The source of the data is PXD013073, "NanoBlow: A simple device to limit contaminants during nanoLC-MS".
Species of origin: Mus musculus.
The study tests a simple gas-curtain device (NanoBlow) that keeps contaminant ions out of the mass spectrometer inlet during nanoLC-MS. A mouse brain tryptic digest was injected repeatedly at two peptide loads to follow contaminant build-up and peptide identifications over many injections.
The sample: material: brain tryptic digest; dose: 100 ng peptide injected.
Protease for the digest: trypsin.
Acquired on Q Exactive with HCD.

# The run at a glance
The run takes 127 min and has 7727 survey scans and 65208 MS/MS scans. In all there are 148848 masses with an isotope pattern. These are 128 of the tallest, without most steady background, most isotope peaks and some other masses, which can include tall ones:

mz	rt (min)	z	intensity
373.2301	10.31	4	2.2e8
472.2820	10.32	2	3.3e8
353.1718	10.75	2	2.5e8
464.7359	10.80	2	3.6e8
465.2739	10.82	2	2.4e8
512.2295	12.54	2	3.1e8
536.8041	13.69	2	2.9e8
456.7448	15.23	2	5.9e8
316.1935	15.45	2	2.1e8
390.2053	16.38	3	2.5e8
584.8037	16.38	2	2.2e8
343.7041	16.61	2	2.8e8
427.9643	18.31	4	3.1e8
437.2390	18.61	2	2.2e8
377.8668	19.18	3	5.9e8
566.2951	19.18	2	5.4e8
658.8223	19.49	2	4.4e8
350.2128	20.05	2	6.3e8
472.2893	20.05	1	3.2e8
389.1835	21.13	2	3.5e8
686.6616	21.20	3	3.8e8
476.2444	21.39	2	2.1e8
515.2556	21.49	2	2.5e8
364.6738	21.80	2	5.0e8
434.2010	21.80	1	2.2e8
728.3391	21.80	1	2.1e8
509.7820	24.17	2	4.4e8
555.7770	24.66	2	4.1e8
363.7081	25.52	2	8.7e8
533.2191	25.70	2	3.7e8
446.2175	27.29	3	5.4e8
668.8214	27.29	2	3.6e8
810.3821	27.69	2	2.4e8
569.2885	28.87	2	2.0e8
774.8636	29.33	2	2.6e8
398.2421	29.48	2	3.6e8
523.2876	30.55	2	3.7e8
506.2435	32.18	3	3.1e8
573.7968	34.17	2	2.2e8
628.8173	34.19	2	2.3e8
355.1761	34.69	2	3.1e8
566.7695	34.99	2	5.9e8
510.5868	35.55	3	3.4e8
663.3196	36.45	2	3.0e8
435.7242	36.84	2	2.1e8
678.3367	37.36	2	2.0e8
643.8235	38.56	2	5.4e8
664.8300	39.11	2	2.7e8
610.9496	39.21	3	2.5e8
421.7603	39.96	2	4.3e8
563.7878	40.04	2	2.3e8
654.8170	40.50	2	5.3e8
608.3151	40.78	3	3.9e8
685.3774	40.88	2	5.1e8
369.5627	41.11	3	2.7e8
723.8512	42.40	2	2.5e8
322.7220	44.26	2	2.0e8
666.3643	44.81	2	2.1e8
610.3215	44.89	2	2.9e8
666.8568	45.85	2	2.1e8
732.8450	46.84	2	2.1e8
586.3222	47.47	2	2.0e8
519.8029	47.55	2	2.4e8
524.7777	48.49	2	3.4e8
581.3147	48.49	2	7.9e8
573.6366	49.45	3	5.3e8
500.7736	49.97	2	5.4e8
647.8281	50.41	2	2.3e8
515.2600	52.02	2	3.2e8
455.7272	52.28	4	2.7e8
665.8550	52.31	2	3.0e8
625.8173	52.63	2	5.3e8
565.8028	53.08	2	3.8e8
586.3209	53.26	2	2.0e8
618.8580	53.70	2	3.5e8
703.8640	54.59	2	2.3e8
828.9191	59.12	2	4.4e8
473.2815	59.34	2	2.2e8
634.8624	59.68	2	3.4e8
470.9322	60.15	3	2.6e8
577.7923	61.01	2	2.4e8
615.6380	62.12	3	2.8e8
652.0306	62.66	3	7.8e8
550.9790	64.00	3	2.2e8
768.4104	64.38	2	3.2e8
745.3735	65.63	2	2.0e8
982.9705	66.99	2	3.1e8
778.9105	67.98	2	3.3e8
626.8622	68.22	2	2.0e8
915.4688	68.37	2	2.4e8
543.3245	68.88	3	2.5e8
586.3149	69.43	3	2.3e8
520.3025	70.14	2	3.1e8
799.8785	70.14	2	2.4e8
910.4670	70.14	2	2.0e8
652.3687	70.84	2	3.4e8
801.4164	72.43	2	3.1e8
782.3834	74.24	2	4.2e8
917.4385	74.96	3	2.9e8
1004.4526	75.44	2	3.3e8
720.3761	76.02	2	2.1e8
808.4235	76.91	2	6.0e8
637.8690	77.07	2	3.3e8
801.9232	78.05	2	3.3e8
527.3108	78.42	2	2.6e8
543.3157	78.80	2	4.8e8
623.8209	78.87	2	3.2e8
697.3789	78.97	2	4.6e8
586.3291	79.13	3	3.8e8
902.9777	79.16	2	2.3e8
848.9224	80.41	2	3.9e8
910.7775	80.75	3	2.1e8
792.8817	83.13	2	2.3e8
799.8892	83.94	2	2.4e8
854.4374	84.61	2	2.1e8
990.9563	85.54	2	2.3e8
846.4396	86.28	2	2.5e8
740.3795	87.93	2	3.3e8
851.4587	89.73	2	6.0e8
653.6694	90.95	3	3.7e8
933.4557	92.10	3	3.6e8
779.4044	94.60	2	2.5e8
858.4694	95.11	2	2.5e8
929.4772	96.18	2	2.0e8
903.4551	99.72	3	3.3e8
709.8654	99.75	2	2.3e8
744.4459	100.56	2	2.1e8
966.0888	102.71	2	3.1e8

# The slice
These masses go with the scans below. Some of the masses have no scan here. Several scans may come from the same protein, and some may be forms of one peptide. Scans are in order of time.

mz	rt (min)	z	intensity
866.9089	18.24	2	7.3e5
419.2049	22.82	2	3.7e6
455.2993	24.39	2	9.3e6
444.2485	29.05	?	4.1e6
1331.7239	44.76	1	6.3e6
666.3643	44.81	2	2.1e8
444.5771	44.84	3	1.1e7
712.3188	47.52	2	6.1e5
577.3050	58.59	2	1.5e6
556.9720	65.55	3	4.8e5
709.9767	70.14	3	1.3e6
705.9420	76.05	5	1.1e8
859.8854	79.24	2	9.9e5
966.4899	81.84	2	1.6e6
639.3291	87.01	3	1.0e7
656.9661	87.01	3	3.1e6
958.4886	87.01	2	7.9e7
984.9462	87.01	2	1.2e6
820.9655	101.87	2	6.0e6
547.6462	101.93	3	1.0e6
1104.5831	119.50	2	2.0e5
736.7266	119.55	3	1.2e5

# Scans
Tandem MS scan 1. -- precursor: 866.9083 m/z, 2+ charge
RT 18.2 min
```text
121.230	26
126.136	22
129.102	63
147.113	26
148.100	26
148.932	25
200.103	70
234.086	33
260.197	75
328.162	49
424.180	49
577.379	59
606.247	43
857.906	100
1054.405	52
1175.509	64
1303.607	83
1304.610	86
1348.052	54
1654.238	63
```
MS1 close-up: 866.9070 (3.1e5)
Assigned peaks: no ion series assigned
Proposed sequence: no confident match

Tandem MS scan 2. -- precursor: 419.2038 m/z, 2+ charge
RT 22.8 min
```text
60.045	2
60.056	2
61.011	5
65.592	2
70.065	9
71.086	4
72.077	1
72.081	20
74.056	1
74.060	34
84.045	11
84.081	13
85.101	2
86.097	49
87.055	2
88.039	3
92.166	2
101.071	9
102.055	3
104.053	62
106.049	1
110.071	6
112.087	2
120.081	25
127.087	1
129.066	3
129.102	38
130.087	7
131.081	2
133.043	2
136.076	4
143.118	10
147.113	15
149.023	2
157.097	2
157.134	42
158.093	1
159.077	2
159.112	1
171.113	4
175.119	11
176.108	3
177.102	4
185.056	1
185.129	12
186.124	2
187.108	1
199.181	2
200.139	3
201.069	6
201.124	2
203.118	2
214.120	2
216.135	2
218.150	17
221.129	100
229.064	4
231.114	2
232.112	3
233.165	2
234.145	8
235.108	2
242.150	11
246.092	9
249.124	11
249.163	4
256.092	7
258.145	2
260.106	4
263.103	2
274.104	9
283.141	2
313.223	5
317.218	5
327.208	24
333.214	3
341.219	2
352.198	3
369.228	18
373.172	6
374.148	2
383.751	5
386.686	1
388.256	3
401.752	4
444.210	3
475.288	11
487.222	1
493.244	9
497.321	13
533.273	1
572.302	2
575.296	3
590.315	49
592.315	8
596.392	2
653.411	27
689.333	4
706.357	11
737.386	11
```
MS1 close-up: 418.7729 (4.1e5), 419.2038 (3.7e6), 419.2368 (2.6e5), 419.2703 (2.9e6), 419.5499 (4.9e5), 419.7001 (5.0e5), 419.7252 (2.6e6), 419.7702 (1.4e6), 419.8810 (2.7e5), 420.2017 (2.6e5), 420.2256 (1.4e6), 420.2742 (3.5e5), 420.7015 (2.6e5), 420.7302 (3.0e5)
Assigned peaks:
y1 +K 147.113
y2 +S 234.145
y3 +V 333.214
y4 +C[Carbamidomethyl] 493.244
y5 +V 592.315
y6 +N 706.357
b2 +MN 246.092
y1-18 129.102
y1-17 130.087
y2-18 216.135
y6-17 689.333
b2-17 229.064
S immonium 60.045
V immonium 72.081
K-17 immonium 84.081
N immonium 87.055
M immonium 104.053
C(cam) immonium 133.043
Proposed sequence: MNVC[Carbamidomethyl]VSK
Match confidence: 0.99
From: Heterogeneous nuclear ribonucleoprotein L (Hnrnpl, Q8R081)
Likely interfering peptide: TFDSAVAK, charge 2, m/z 419.72; its peaks: y2 218.150, b2 249.124, y3 317.218, y4 388.256, y5 475.288, y6 590.315, y7 737.386

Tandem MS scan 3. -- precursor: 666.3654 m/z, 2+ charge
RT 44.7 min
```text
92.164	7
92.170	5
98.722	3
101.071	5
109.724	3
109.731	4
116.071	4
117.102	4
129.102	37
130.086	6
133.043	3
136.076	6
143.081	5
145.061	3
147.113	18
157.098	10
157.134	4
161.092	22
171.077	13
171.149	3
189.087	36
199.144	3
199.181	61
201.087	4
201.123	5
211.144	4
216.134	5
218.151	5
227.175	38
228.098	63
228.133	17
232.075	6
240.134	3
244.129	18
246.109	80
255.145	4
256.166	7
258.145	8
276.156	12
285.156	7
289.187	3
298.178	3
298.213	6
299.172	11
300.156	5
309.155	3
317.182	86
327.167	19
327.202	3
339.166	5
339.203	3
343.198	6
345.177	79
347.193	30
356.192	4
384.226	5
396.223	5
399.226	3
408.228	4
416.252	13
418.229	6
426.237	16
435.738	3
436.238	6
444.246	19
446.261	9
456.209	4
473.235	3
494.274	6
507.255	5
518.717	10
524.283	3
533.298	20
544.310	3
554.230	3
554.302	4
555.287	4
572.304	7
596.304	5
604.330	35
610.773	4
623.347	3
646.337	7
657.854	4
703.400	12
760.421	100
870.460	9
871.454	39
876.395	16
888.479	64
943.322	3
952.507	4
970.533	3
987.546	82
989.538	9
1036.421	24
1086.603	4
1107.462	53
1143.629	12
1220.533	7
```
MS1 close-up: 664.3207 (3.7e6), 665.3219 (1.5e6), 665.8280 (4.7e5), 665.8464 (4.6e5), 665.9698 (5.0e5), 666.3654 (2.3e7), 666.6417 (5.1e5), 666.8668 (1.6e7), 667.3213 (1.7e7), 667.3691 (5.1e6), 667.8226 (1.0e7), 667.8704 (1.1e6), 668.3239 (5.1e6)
Assigned peaks:
y1 +K 147.113
y2 +E 276.156
y3 +A 347.193
y4 +V 446.261
y5 +S 533.298
y6 +A 604.330
y7 +V 703.400
y8 +G 760.421
y9 +Q 888.479
y10 +V 987.546
y10^2+ 494.274
y12 +GV 1143.629
b2 +TS 189.087
b3 +G 246.109
b4 +V 345.177
b5 +V 444.246
b6 +Q 572.304
y1-18 129.102
y1-17 130.086
y2-18 258.145
y7-18^2+ 343.198
y9-17 871.454
y9-18^2+ 435.738
b2-18 171.077
b3-18 228.098
b4-18 327.167
b5-18 426.237
a2 161.092
a4 317.182
a5 416.252
a6 544.310
parent-17^2+ 657.854
int(SG) 145.061
int(GV) 157.098
int(VV-28) 171.149
int(VV) 199.144
int(AE) 201.087
int(VQ) 228.133
int(SGV) 244.129
int(GVV) 256.166
int(VQG) 285.156
int(VAE) 300.156
int(VVQ) 327.202
int(QGVA) 356.192
int(GVVQ) 384.226
Q immonium 101.071
Proposed sequence: TSGVVQGVASVAEK
Match confidence: 0.99
From: Beta-synuclein (Sncb, Q91ZZ3)
Likely interfering peptide: ILAC[Carbamidomethyl]DDLDEAAK, charge 2, m/z 667.32; its peaks: y2 218.151, b2 227.175, y3 289.187, b3 298.213, y4 418.229, y6 646.337, y8 876.395, y9 1036.421, y10 1107.462

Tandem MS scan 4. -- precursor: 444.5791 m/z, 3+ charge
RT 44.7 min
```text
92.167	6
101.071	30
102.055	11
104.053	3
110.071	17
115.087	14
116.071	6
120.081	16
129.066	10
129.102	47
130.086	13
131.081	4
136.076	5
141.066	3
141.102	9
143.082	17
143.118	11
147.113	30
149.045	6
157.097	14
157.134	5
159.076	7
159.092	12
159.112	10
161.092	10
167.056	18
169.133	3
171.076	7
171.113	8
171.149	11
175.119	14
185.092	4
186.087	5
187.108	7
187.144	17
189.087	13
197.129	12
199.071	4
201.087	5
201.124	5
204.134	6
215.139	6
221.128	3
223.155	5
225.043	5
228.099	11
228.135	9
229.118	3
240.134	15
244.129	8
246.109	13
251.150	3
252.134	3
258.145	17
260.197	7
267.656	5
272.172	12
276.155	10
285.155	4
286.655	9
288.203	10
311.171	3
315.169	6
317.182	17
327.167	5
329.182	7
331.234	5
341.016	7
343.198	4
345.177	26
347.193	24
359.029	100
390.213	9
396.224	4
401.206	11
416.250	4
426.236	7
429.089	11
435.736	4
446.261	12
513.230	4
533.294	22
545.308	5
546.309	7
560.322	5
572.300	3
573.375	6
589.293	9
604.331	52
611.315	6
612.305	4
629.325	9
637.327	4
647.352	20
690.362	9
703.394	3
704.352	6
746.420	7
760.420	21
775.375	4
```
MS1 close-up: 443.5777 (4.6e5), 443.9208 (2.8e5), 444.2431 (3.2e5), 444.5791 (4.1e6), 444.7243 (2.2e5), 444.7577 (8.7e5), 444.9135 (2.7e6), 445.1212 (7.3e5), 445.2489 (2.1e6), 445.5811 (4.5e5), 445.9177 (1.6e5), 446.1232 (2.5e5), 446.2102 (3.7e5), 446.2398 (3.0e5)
The same neutral mass as scan 3, at another charge and at about the same time. The peaks in common include that scan's y1, y2, y3, y4, y5, y6, y7 and y8.
Assigned peaks:
y1 +K 147.113
y2 +E 276.155
y3 +A 347.193
y4 +V 446.261
y5 +S 533.294
y6 +A 604.331
y7 +V 703.394
y8 +G 760.420
b2 +TS 189.087
b3 +G 246.109
b4 +V 345.177
b6 +VQ 572.300
b7 +G 629.325
y1-18 129.102
y1-17 130.086
y2-18 258.145
y3-18 329.182
y7-18^2+ 343.198
y9-18^2+ 435.736
b2-18 171.076
b3-18 228.099
b4-18 327.167
b5-18 426.236
b7-18 611.315
b7-17 612.305
a2 161.092
a4 317.182
int(GVA) 228.135
int(SGV) 244.129
int(VQG) 285.155
int(GVAS) 315.169
Q immonium 101.071
E immonium 102.055
Proposed sequence: TSGVVQGVASVAEK
Match confidence: 0.99
From: Beta-synuclein (Sncb, Q91ZZ3)

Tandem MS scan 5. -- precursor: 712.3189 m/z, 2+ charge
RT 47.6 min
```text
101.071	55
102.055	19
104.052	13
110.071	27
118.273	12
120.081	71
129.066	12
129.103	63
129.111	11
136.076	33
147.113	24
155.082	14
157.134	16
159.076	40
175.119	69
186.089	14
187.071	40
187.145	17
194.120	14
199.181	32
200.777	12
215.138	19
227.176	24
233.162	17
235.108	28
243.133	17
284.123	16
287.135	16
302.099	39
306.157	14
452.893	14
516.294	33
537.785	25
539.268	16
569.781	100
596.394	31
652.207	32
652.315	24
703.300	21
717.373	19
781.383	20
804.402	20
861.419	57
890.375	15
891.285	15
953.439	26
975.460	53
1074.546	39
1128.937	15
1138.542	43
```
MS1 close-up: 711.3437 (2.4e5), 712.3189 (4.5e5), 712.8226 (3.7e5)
Assigned peaks:
y1 +R 175.119
y2 +M 306.157
y4 +PL 516.294
y6 +SN 717.373
y7 +S 804.402
y8 +G 861.419
y9 +N 975.460
b2 +GE 187.071
b3 +D 302.099
a2 159.076
parent-18^2+ 703.300
E immonium 102.055
M immonium 104.052
F immonium 120.081
R immonium 129.111
Proposed sequence: GEDFNGSSNPLMR
Match confidence: 0.99
From: Microtubule cross-linking factor 3 (Mtcl3, Q6NZL0)

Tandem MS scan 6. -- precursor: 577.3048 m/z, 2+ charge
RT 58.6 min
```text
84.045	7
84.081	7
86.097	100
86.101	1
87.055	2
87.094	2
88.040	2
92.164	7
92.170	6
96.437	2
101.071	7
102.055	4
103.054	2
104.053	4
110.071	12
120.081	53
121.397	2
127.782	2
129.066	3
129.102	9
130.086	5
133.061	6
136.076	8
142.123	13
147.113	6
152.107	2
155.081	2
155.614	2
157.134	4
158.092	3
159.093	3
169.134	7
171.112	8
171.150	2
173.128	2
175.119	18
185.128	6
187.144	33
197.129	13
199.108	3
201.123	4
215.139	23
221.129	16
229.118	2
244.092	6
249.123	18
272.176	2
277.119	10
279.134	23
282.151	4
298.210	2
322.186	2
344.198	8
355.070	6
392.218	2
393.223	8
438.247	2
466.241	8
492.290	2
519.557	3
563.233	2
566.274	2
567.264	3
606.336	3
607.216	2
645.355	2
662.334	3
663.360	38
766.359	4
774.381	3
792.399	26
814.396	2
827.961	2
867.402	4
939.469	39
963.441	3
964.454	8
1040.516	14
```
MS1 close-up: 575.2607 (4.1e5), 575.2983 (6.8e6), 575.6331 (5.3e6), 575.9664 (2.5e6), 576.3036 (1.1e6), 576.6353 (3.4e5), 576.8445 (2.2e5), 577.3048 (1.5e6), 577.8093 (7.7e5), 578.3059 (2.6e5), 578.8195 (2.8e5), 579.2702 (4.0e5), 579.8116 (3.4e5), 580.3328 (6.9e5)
Assigned peaks:
y1 +R 175.119
y2 +F 322.186
y3 +A 393.223
y4 +V 492.290
y5 +N 606.336
y6 +G 663.360
y7 +E 792.399
y8 +F 939.469
y9 +T 1040.516
b2 +IT 215.139
y1-17 158.092
b2-18 197.129
b3-18 344.198
a2 187.144
int(VA) 171.112
int(TF-28) 221.129
int(TF) 249.123
int(FE) 277.119
E-18 immonium 84.045
L/I immonium 86.097
N immonium 87.055
E immonium 102.055
F immonium 120.081
Proposed sequence: ITFEGNVAFR
Match confidence: 0.99
From: Contactin-associated protein 1 (Cntnap1, O54991)

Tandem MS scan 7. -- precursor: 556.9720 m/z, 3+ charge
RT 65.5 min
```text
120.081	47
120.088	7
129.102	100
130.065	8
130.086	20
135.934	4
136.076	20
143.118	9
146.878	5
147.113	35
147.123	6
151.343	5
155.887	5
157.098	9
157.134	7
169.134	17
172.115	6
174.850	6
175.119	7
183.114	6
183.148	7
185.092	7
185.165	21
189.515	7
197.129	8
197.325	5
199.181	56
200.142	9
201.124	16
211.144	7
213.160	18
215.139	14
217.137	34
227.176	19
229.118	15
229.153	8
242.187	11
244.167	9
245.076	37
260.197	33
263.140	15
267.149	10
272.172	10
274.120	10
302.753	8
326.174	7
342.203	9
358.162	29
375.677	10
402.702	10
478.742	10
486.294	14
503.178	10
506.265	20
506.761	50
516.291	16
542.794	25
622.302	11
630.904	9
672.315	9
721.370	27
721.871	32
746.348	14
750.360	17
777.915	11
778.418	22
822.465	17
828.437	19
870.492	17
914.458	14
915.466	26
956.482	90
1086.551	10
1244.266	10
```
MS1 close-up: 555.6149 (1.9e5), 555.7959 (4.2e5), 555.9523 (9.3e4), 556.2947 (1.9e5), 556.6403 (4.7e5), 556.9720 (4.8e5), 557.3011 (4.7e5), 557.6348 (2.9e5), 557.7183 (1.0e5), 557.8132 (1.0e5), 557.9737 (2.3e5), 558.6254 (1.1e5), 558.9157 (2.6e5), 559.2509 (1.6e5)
Assigned peaks:
y1 +R 175.119
y4 +LNN 516.291
y6 +DD 746.348
y8 +PL 956.482
y8^2+ 478.742
y9^2+ +K 542.794
y12^2+ +DEI 721.370
y13^2+ +L 777.915
b2 +IL 227.176
b3 +D 342.203
a2 199.181
int(PLD) 326.174
int(LDE) 358.162
y12^2+ isotope 721.871
y13^2+ isotope 778.418
Proposed sequence: ILDEIKPLDDLNNR at M+1
Match confidence: 0.99
From: Sodium channel protein type 1 subunit alpha (Scn1a, A2APX8)

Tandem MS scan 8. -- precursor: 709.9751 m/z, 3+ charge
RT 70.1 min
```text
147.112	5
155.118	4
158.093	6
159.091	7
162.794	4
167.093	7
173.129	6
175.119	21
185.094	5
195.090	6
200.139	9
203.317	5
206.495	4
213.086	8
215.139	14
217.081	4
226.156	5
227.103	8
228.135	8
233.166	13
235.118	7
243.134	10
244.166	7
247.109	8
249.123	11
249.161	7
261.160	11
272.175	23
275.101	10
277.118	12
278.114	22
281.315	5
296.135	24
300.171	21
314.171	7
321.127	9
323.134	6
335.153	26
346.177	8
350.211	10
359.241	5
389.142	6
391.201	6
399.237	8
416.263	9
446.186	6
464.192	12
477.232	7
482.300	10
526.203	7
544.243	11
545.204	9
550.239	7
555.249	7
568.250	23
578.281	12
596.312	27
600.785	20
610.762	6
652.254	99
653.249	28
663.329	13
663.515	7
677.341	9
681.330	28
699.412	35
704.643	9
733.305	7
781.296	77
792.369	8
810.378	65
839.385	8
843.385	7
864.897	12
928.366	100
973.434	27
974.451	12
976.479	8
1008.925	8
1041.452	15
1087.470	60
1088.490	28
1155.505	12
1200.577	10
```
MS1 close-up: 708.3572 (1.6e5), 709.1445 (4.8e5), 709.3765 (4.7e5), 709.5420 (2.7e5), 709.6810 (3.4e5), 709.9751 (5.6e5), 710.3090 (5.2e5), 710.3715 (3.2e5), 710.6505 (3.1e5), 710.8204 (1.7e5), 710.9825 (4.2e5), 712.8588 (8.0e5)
Assigned peaks:
y1 +R 175.119
y2 +C[Carbamidomethyl] 335.153
y3 +E 464.192
y5 +GM 652.254
y6 +E 781.296
y7 +F 928.366
y8 +I 1041.452
b2 +TH[Carbamidomethyl] 296.135
b5 +NSA 568.250
b6 +L 681.330
b7 +E 810.378
b8 +Y 973.434
b9 +N 1087.470
b9^2+ 544.243
b10^2+ +I 600.785
y1-17 158.093
y3-18 446.186
b5-18 550.239
b7-18 792.369
int(NI-28) 200.139
int(LE-28) 215.139
int(NI) 228.135
int(IF-28) 233.166
int(LE) 243.134
int(FE-28) 249.123
int(IF) 261.160
int(FE) 277.118
int(YN) 278.114
int(ALE) 314.171
int(ALEY) 477.232
Proposed sequence: TH[Carbamidomethyl]NSALEYNIFEGMEC[Carbamidomethyl]R
Match confidence: 0.65
Runners-up: [Carbamidomethyl]-THNSALEYNIFEGMEC[Carbamidomethyl]R [0.05]; other [0.30]
The fragments leave the site open.
From: Dihydropyrimidinase-related protein 2 (Dpysl2, O08553), if the peptide is right

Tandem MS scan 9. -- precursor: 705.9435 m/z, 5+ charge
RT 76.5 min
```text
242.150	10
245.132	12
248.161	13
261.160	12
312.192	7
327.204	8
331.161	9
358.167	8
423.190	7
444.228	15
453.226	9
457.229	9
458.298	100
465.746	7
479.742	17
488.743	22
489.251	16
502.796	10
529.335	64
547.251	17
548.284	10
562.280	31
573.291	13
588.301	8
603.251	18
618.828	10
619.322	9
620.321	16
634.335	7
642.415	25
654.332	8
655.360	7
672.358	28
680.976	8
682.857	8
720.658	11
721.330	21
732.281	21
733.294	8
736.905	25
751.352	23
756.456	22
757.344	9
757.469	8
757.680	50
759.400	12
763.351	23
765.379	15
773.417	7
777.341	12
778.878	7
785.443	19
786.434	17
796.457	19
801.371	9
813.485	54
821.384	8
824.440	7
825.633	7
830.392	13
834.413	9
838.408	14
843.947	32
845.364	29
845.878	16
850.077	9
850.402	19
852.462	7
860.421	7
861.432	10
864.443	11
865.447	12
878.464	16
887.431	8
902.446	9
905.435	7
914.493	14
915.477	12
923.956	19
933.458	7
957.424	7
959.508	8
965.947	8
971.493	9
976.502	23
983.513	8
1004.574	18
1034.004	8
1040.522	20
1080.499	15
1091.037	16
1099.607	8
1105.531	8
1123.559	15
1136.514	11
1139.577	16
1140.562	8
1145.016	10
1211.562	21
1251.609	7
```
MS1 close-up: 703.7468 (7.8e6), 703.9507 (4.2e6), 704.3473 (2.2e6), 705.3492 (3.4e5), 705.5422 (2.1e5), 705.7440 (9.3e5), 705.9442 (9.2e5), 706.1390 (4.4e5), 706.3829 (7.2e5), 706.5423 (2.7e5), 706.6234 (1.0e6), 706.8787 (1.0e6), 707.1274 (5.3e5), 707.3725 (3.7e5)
Assigned peaks: no ion series assigned
Proposed sequence: none found

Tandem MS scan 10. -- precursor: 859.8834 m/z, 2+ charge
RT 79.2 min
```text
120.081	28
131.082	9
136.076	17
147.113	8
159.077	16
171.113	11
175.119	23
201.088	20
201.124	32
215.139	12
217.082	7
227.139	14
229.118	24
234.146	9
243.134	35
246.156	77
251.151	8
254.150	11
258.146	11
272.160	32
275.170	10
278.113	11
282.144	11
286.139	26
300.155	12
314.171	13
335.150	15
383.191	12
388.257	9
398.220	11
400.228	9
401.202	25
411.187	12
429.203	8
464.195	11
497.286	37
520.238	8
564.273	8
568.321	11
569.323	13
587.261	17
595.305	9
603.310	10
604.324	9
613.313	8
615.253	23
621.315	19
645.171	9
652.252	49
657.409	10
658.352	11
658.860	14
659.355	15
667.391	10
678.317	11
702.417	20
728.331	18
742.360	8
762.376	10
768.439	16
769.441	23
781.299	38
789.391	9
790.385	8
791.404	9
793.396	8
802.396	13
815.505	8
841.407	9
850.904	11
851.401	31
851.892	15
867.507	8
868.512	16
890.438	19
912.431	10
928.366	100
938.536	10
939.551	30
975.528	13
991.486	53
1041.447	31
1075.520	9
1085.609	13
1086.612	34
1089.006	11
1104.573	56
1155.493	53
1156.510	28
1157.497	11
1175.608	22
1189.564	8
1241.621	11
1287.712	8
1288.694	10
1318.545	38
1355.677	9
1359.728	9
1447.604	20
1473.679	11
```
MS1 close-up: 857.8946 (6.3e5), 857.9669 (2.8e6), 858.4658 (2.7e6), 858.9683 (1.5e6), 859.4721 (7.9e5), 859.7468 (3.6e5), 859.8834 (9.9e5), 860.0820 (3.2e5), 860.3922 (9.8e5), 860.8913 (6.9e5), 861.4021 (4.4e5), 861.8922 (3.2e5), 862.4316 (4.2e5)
Assigned peaks:
y1 +R 175.119
y2 +C[Carbamidomethyl] 335.150
y3 +E 464.195
y5 +GM 652.252
y6 +E 781.299
y7 +F 928.366
y8 +I 1041.447
y9 +N 1155.493
y10 +Y 1318.545
y11 +E 1447.604
b2 +SA 159.077
b3 +L 272.160
b4 +E 401.202
b5 +Y 564.273
b6 +N 678.317
b7 +I 791.404
b3-18 254.150
b4-18 383.191
a2 131.082
int(ALE) 314.171
int(LEYN) 520.238
F immonium 120.081
Y immonium 136.076
Proposed sequence: SALEYNIFEGMEC[Carbamidomethyl]R
Match confidence: 0.99
From: Dihydropyrimidinase-related protein 2 (Dpysl2, O08553)

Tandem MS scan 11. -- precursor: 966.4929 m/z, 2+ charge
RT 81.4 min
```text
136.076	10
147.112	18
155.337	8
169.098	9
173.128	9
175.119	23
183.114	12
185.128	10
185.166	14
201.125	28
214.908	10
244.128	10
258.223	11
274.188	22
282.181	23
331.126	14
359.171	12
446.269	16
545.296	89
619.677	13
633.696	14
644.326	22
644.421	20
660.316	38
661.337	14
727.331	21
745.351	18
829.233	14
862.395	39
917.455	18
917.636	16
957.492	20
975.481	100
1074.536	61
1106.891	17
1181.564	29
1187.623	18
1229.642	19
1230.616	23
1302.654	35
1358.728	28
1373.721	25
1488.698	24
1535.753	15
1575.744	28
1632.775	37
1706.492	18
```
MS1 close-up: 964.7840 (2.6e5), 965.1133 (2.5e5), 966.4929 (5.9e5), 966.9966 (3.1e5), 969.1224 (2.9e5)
Assigned peaks:
y1 +K 147.112
y5 545.296
y6 +D 660.316
y7 +W[Oxidation] 862.395
y8 +I 975.481
y9 +V 1074.536
y10 +L 1187.623
y11 +D 1302.654
y12 +A 1373.721
y13 +D 1488.698
y14 +S 1575.744
y15 +G 1632.775
b2 +IS 201.125
b8 745.351
b10 +LV 957.492
b2-18 183.114
b3-18 282.181
b8-18 727.331
a2 173.128
int(SVG) 244.128
int(GSDA) 331.126
Proposed sequence: ISVGSDADLVIW[Oxidation]DPDSVK
Match confidence: 0.90
From: Dihydropyrimidinase-related protein 2 (Dpysl2, O08553)

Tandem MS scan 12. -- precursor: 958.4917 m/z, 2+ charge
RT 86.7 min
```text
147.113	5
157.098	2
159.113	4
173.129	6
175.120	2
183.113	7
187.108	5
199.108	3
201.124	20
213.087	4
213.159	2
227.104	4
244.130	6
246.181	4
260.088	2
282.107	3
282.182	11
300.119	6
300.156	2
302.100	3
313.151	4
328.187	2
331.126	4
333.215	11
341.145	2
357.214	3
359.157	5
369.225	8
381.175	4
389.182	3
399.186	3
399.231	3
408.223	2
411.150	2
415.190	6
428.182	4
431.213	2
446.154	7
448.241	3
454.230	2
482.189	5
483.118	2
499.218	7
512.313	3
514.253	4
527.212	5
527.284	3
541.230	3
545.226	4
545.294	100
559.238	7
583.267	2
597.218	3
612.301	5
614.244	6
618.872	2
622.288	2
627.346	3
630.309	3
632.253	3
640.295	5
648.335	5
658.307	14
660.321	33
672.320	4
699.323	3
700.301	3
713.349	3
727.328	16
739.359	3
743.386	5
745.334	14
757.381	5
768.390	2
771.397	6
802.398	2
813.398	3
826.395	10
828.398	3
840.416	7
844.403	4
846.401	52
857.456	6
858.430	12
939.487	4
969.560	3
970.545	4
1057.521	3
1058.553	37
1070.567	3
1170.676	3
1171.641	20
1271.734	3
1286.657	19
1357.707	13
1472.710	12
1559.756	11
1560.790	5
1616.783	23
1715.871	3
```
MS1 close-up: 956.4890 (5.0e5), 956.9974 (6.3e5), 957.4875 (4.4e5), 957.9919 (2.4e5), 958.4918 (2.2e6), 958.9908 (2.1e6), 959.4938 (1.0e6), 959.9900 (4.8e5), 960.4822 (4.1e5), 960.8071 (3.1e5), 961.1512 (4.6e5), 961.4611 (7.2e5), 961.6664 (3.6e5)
Compared with scan 11, this peptide measures about 16.00 Da lighter. Shared peaks include that scan's b2, b8, y1, y5 and y6. Moved by the same mass: scan 11's y7 to 846.401, y9 to 1058.553, y10 to 1171.641, y11 to 1286.657, y12 to 1357.707.
Assigned peaks:
y1 +K 147.113
y2 +V 246.181
y3 +S 333.215
y4 +D 448.241
y5 +P 545.294
y6 +D 660.321
y7 +W 846.401
y9 +VI 1058.553
y10 +L 1171.641
y11 +D 1286.657
y12 +A 1357.707
y13 +D 1472.710
y14 +S 1559.756
y15 +G 1616.783
y16 +V 1715.871
b2 +IS 201.124
b4 +VG 357.214
b7 +SDA 630.309
b8 +D 745.334
b9 +L 858.430
b11 +VI 1070.567
y4-17 431.213
y5-18 527.284
y7-18 828.398
b2-18 183.113
b3-18 282.182
b7-18 612.301
b8-18 727.328
b9-18 840.416
b10-18 939.487
a2 173.129
int(VG) 157.098
int(SV-28) 159.113
int(SV) 187.108
int(DP) 213.087
int(LV) 213.159
int(SVG) 244.130
int(GSD) 260.088
int(PDS-18) 282.107
int(PDS) 300.119
int(ADL) 300.156
int(DAD) 302.100
int(DLV) 328.187
int(GSDA) 331.126
int(VGSD) 359.157
int(PDSV) 399.186
Proposed sequence: ISVGSDADLVIWDPDSVK
Match confidence: 0.99
From: Dihydropyrimidinase-related protein 2 (Dpysl2, O08553)

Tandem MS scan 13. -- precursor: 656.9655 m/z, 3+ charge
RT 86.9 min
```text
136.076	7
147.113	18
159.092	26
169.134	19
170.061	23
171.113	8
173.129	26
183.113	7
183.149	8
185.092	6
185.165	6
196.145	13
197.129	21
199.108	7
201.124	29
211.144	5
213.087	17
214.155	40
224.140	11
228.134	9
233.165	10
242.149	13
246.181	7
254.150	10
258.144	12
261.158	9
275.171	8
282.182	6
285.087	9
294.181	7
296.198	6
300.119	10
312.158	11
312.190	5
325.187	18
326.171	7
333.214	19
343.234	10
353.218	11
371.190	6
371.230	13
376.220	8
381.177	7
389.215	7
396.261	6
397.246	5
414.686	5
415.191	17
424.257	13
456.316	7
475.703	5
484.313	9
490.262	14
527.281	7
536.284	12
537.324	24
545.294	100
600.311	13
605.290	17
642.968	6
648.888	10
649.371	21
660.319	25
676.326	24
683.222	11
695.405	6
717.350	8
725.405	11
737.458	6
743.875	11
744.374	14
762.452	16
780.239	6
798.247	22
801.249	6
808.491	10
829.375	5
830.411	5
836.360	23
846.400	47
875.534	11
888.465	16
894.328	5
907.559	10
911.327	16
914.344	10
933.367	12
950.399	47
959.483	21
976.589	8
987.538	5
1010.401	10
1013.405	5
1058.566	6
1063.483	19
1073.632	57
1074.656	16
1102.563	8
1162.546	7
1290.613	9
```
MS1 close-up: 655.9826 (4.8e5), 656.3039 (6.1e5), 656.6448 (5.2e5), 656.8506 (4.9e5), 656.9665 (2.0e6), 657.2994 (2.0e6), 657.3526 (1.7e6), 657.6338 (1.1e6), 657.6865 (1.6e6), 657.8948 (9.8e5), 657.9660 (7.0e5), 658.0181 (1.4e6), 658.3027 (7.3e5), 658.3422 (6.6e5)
Relative to scan 12, this peptide measures about 52.91 Da heavier. Shared peaks include that scan's b2, y1, y2, y3, y5, y6 and y7. Shifted by that mass: that scan's b7 to 683.222, b8 to 798.247, b9 to 911.327.
Assigned peaks:
y1 +K 147.113
y2 +V 246.181
y3 +S 333.214
y5 +PD 545.294
y6 +D 660.319
y7 +W 846.400
y8 +I 959.483
b2 +IS 201.124
b7 683.222
b8 +D 798.247
b9 +L 911.327
b10 +V 1010.401
y5-18 527.281
y7-17 829.375
y7-17^2+ 415.191
b2-18 183.113
b3-18 282.182
b8-18 780.239
a2 173.129
int(PDS) 300.119
W immonium 159.092
Proposed sequence: ISVGSDADLVIWDPDSVK + an iron(III) ion in place of three protons (+52.911 Da) (site open)
Match confidence: 0.90
From: Dihydropyrimidinase-related protein 2 (Dpysl2, O08553)

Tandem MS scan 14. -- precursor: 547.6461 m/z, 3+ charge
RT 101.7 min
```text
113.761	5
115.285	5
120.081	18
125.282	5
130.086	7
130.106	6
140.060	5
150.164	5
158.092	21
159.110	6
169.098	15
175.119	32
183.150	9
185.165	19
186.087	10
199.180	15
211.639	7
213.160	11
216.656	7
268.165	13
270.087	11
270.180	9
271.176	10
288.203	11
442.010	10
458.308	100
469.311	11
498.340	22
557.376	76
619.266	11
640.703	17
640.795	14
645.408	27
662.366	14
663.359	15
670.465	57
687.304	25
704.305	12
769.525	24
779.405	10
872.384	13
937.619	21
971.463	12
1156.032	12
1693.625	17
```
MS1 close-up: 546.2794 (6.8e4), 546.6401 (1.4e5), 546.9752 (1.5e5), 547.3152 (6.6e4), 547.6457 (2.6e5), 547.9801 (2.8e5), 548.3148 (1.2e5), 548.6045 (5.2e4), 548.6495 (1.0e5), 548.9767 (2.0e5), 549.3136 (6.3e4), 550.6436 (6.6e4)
Assigned peaks:
y1 +R 175.119
y2 +L 288.203
y4 +GL 458.308
y5 +V 557.376
y6 +I 670.465
y7 +V 769.525
y9 +PA 937.619
y9^2+ 469.311
b2 +NA 186.087
b7 704.305
b9 +PA 872.384
b10 +V 971.463
y2-17 271.176
a2 158.092
int(PA) 169.098
int(VI-28) 185.165
int(VI) 213.160
int(PAV) 268.165
int(IVG) 270.180
Proposed sequence: NAGTC[Carbamidomethyl]LSPAVIVGLLR
Match confidence: 0.99
From: D-3-phosphoglycerate dehydrogenase (Phgdh, Q61753)

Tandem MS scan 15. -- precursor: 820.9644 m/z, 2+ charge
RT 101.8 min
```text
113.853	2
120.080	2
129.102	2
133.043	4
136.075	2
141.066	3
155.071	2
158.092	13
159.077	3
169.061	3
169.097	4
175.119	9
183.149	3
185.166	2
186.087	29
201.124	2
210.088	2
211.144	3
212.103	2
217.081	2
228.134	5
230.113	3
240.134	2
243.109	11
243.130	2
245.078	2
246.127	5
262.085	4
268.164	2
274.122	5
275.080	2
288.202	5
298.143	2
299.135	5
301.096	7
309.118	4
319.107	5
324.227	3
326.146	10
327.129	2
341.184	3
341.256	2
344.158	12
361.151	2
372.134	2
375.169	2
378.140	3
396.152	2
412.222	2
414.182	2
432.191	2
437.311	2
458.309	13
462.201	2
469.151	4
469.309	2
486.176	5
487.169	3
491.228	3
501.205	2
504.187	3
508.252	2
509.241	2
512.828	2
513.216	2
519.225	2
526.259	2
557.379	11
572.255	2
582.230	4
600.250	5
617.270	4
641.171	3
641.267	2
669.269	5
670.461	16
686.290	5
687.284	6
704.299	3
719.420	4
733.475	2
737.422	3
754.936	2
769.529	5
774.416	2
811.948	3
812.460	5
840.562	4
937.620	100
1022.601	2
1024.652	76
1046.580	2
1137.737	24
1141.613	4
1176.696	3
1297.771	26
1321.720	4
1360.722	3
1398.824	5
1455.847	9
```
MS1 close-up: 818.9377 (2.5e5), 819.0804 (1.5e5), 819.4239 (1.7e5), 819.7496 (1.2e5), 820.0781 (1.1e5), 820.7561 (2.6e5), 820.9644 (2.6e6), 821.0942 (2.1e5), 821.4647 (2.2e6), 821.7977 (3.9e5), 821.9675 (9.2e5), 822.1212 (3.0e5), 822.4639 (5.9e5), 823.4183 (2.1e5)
The same neutral mass as scan 14, at another charge and at about the same time. Shared peaks include that scan's y1, y2, y4, y5, y6, y7, y9 and y9^2+.
Assigned peaks:
y1 +R 175.119
y2 +L 288.202
y4 +GL 458.309
y5 +V 557.379
y6 +I 670.461
y7 +V 769.529
y8 +A 840.562
y9 +P 937.620
y9^2+ 469.309
y10 +S 1024.652
y10^2+ 512.828
y11 +L 1137.737
y12 +C[Carbamidomethyl] 1297.771
y13 +T 1398.824
y14 +G 1455.847
b2 +NA 186.087
b3 +G 243.109
b4 +T 344.158
b5 +C[Carbamidomethyl] 504.187
b6 +L 617.270
b7 +S 704.299
y14-18^2+ 719.420
y15-18^2+ 754.936
b2-17 169.061
b4-18 326.146
b4-17 327.129
b5-18 486.176
b5-17 487.169
b6-17 600.250
b7-18 686.290
b7-17 687.284
a2 158.092
parent-18^2+ 811.948
parent-17^2+ 812.460
int(GT-18) 141.066
int(GT) 159.077
int(PA) 169.097
int(LS) 201.124
int(AGT-18) 212.103
int(AGT) 230.113
int(C[Carbamidomethyl]L-28) 246.127
int(TC[Carbamidomethyl]) 262.085
int(PAV) 268.164
int(C[Carbamidomethyl]L) 274.122
int(GTC[Carbamidomethyl]-18) 301.096
int(GTC[Carbamidomethyl]) 319.107
int(TC[Carbamidomethyl]L) 375.169
int(GTC[Carbamidomethyl]L) 432.191
int(TC[Carbamidomethyl]LS) 462.201
C(cam) immonium 133.043
Proposed sequence: NAGTC[Carbamidomethyl]LSPAVIVGLLR
Match confidence: 0.99
From: D-3-phosphoglycerate dehydrogenase (Phgdh, Q61753)

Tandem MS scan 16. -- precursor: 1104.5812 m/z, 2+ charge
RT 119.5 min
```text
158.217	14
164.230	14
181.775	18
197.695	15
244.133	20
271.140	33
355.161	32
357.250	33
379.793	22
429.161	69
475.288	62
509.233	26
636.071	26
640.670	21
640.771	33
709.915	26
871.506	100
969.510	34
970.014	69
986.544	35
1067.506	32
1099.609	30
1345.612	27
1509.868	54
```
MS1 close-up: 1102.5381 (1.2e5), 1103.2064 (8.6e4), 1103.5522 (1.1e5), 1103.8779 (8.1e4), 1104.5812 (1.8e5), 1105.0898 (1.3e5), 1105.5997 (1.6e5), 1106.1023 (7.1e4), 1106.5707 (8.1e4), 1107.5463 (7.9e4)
Assigned peaks:
y4 475.288
y7 +PLW 871.506
y8 +D 986.544
y9 +L 1099.609
y13 1509.868
y17^2+ 969.510
b3 +AAQ 271.140
y2-17 244.133
int(PTDD) 429.161
y17^2+ isotope 970.014
Proposed sequence: AAQPTDDPLSLLDPLWTLNK
Match confidence: 0.90
From: Tyrosine-protein phosphatase non-receptor type 23 (Ptpn23, Q6PB44)

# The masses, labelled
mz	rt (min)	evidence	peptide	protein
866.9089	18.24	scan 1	unlabelled	-
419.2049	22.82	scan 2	MNVC[Carbamidomethyl]VSK	Hnrnpl
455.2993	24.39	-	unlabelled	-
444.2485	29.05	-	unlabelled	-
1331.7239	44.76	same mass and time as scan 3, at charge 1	TSGVVQGVASVAEK	Sncb
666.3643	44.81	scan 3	TSGVVQGVASVAEK	Sncb
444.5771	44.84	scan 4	TSGVVQGVASVAEK	Sncb
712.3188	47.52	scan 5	GEDFNGSSNPLMR	Mtcl3
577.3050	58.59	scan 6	ITFEGNVAFR	Cntnap1
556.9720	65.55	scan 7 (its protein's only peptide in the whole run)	ILDEIKPLDDLNNR at M+1	Scn1a (rests on one peptide)
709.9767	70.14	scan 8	TH[Carbamidomethyl]NSALEYNIFEGMEC[Carbamidomethyl]R (uncertain)	Dpysl2, if the peptide is right
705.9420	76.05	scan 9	unlabelled	-
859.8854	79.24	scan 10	SALEYNIFEGMEC[Carbamidomethyl]R	Dpysl2
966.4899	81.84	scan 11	ISVGSDADLVIW[Oxidation]DPDSVK	Dpysl2
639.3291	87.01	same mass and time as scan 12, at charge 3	ISVGSDADLVIWDPDSVK	Dpysl2
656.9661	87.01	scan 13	ISVGSDADLVIWDPDSVK with an iron(III) ion in place of three protons (+52.911 Da) (unlocalised)	Dpysl2
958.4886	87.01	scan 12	ISVGSDADLVIWDPDSVK	Dpysl2
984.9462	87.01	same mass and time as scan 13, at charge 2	ISVGSDADLVIWDPDSVK and an iron(III) ion in place of three protons (+52.911 Da), position not fixed by the fragments	Dpysl2
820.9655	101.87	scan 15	NAGTC[Carbamidomethyl]LSPAVIVGLLR	Phgdh
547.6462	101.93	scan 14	NAGTC[Carbamidomethyl]LSPAVIVGLLR	Phgdh
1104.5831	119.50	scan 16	AAQPTDDPLSLLDPLWTLNK	Ptpn23
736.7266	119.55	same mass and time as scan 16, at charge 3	AAQPTDDPLSLLDPLWTLNK	Ptpn23

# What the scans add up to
- Scans 10, 11, 12 and 13: 2 peptides of Dihydropyrimidinase-related protein 2 (Dpysl2, O08553). These scans cover residues 401-418 and 427-440 of its 572 residues. Scan 8 may belong here too.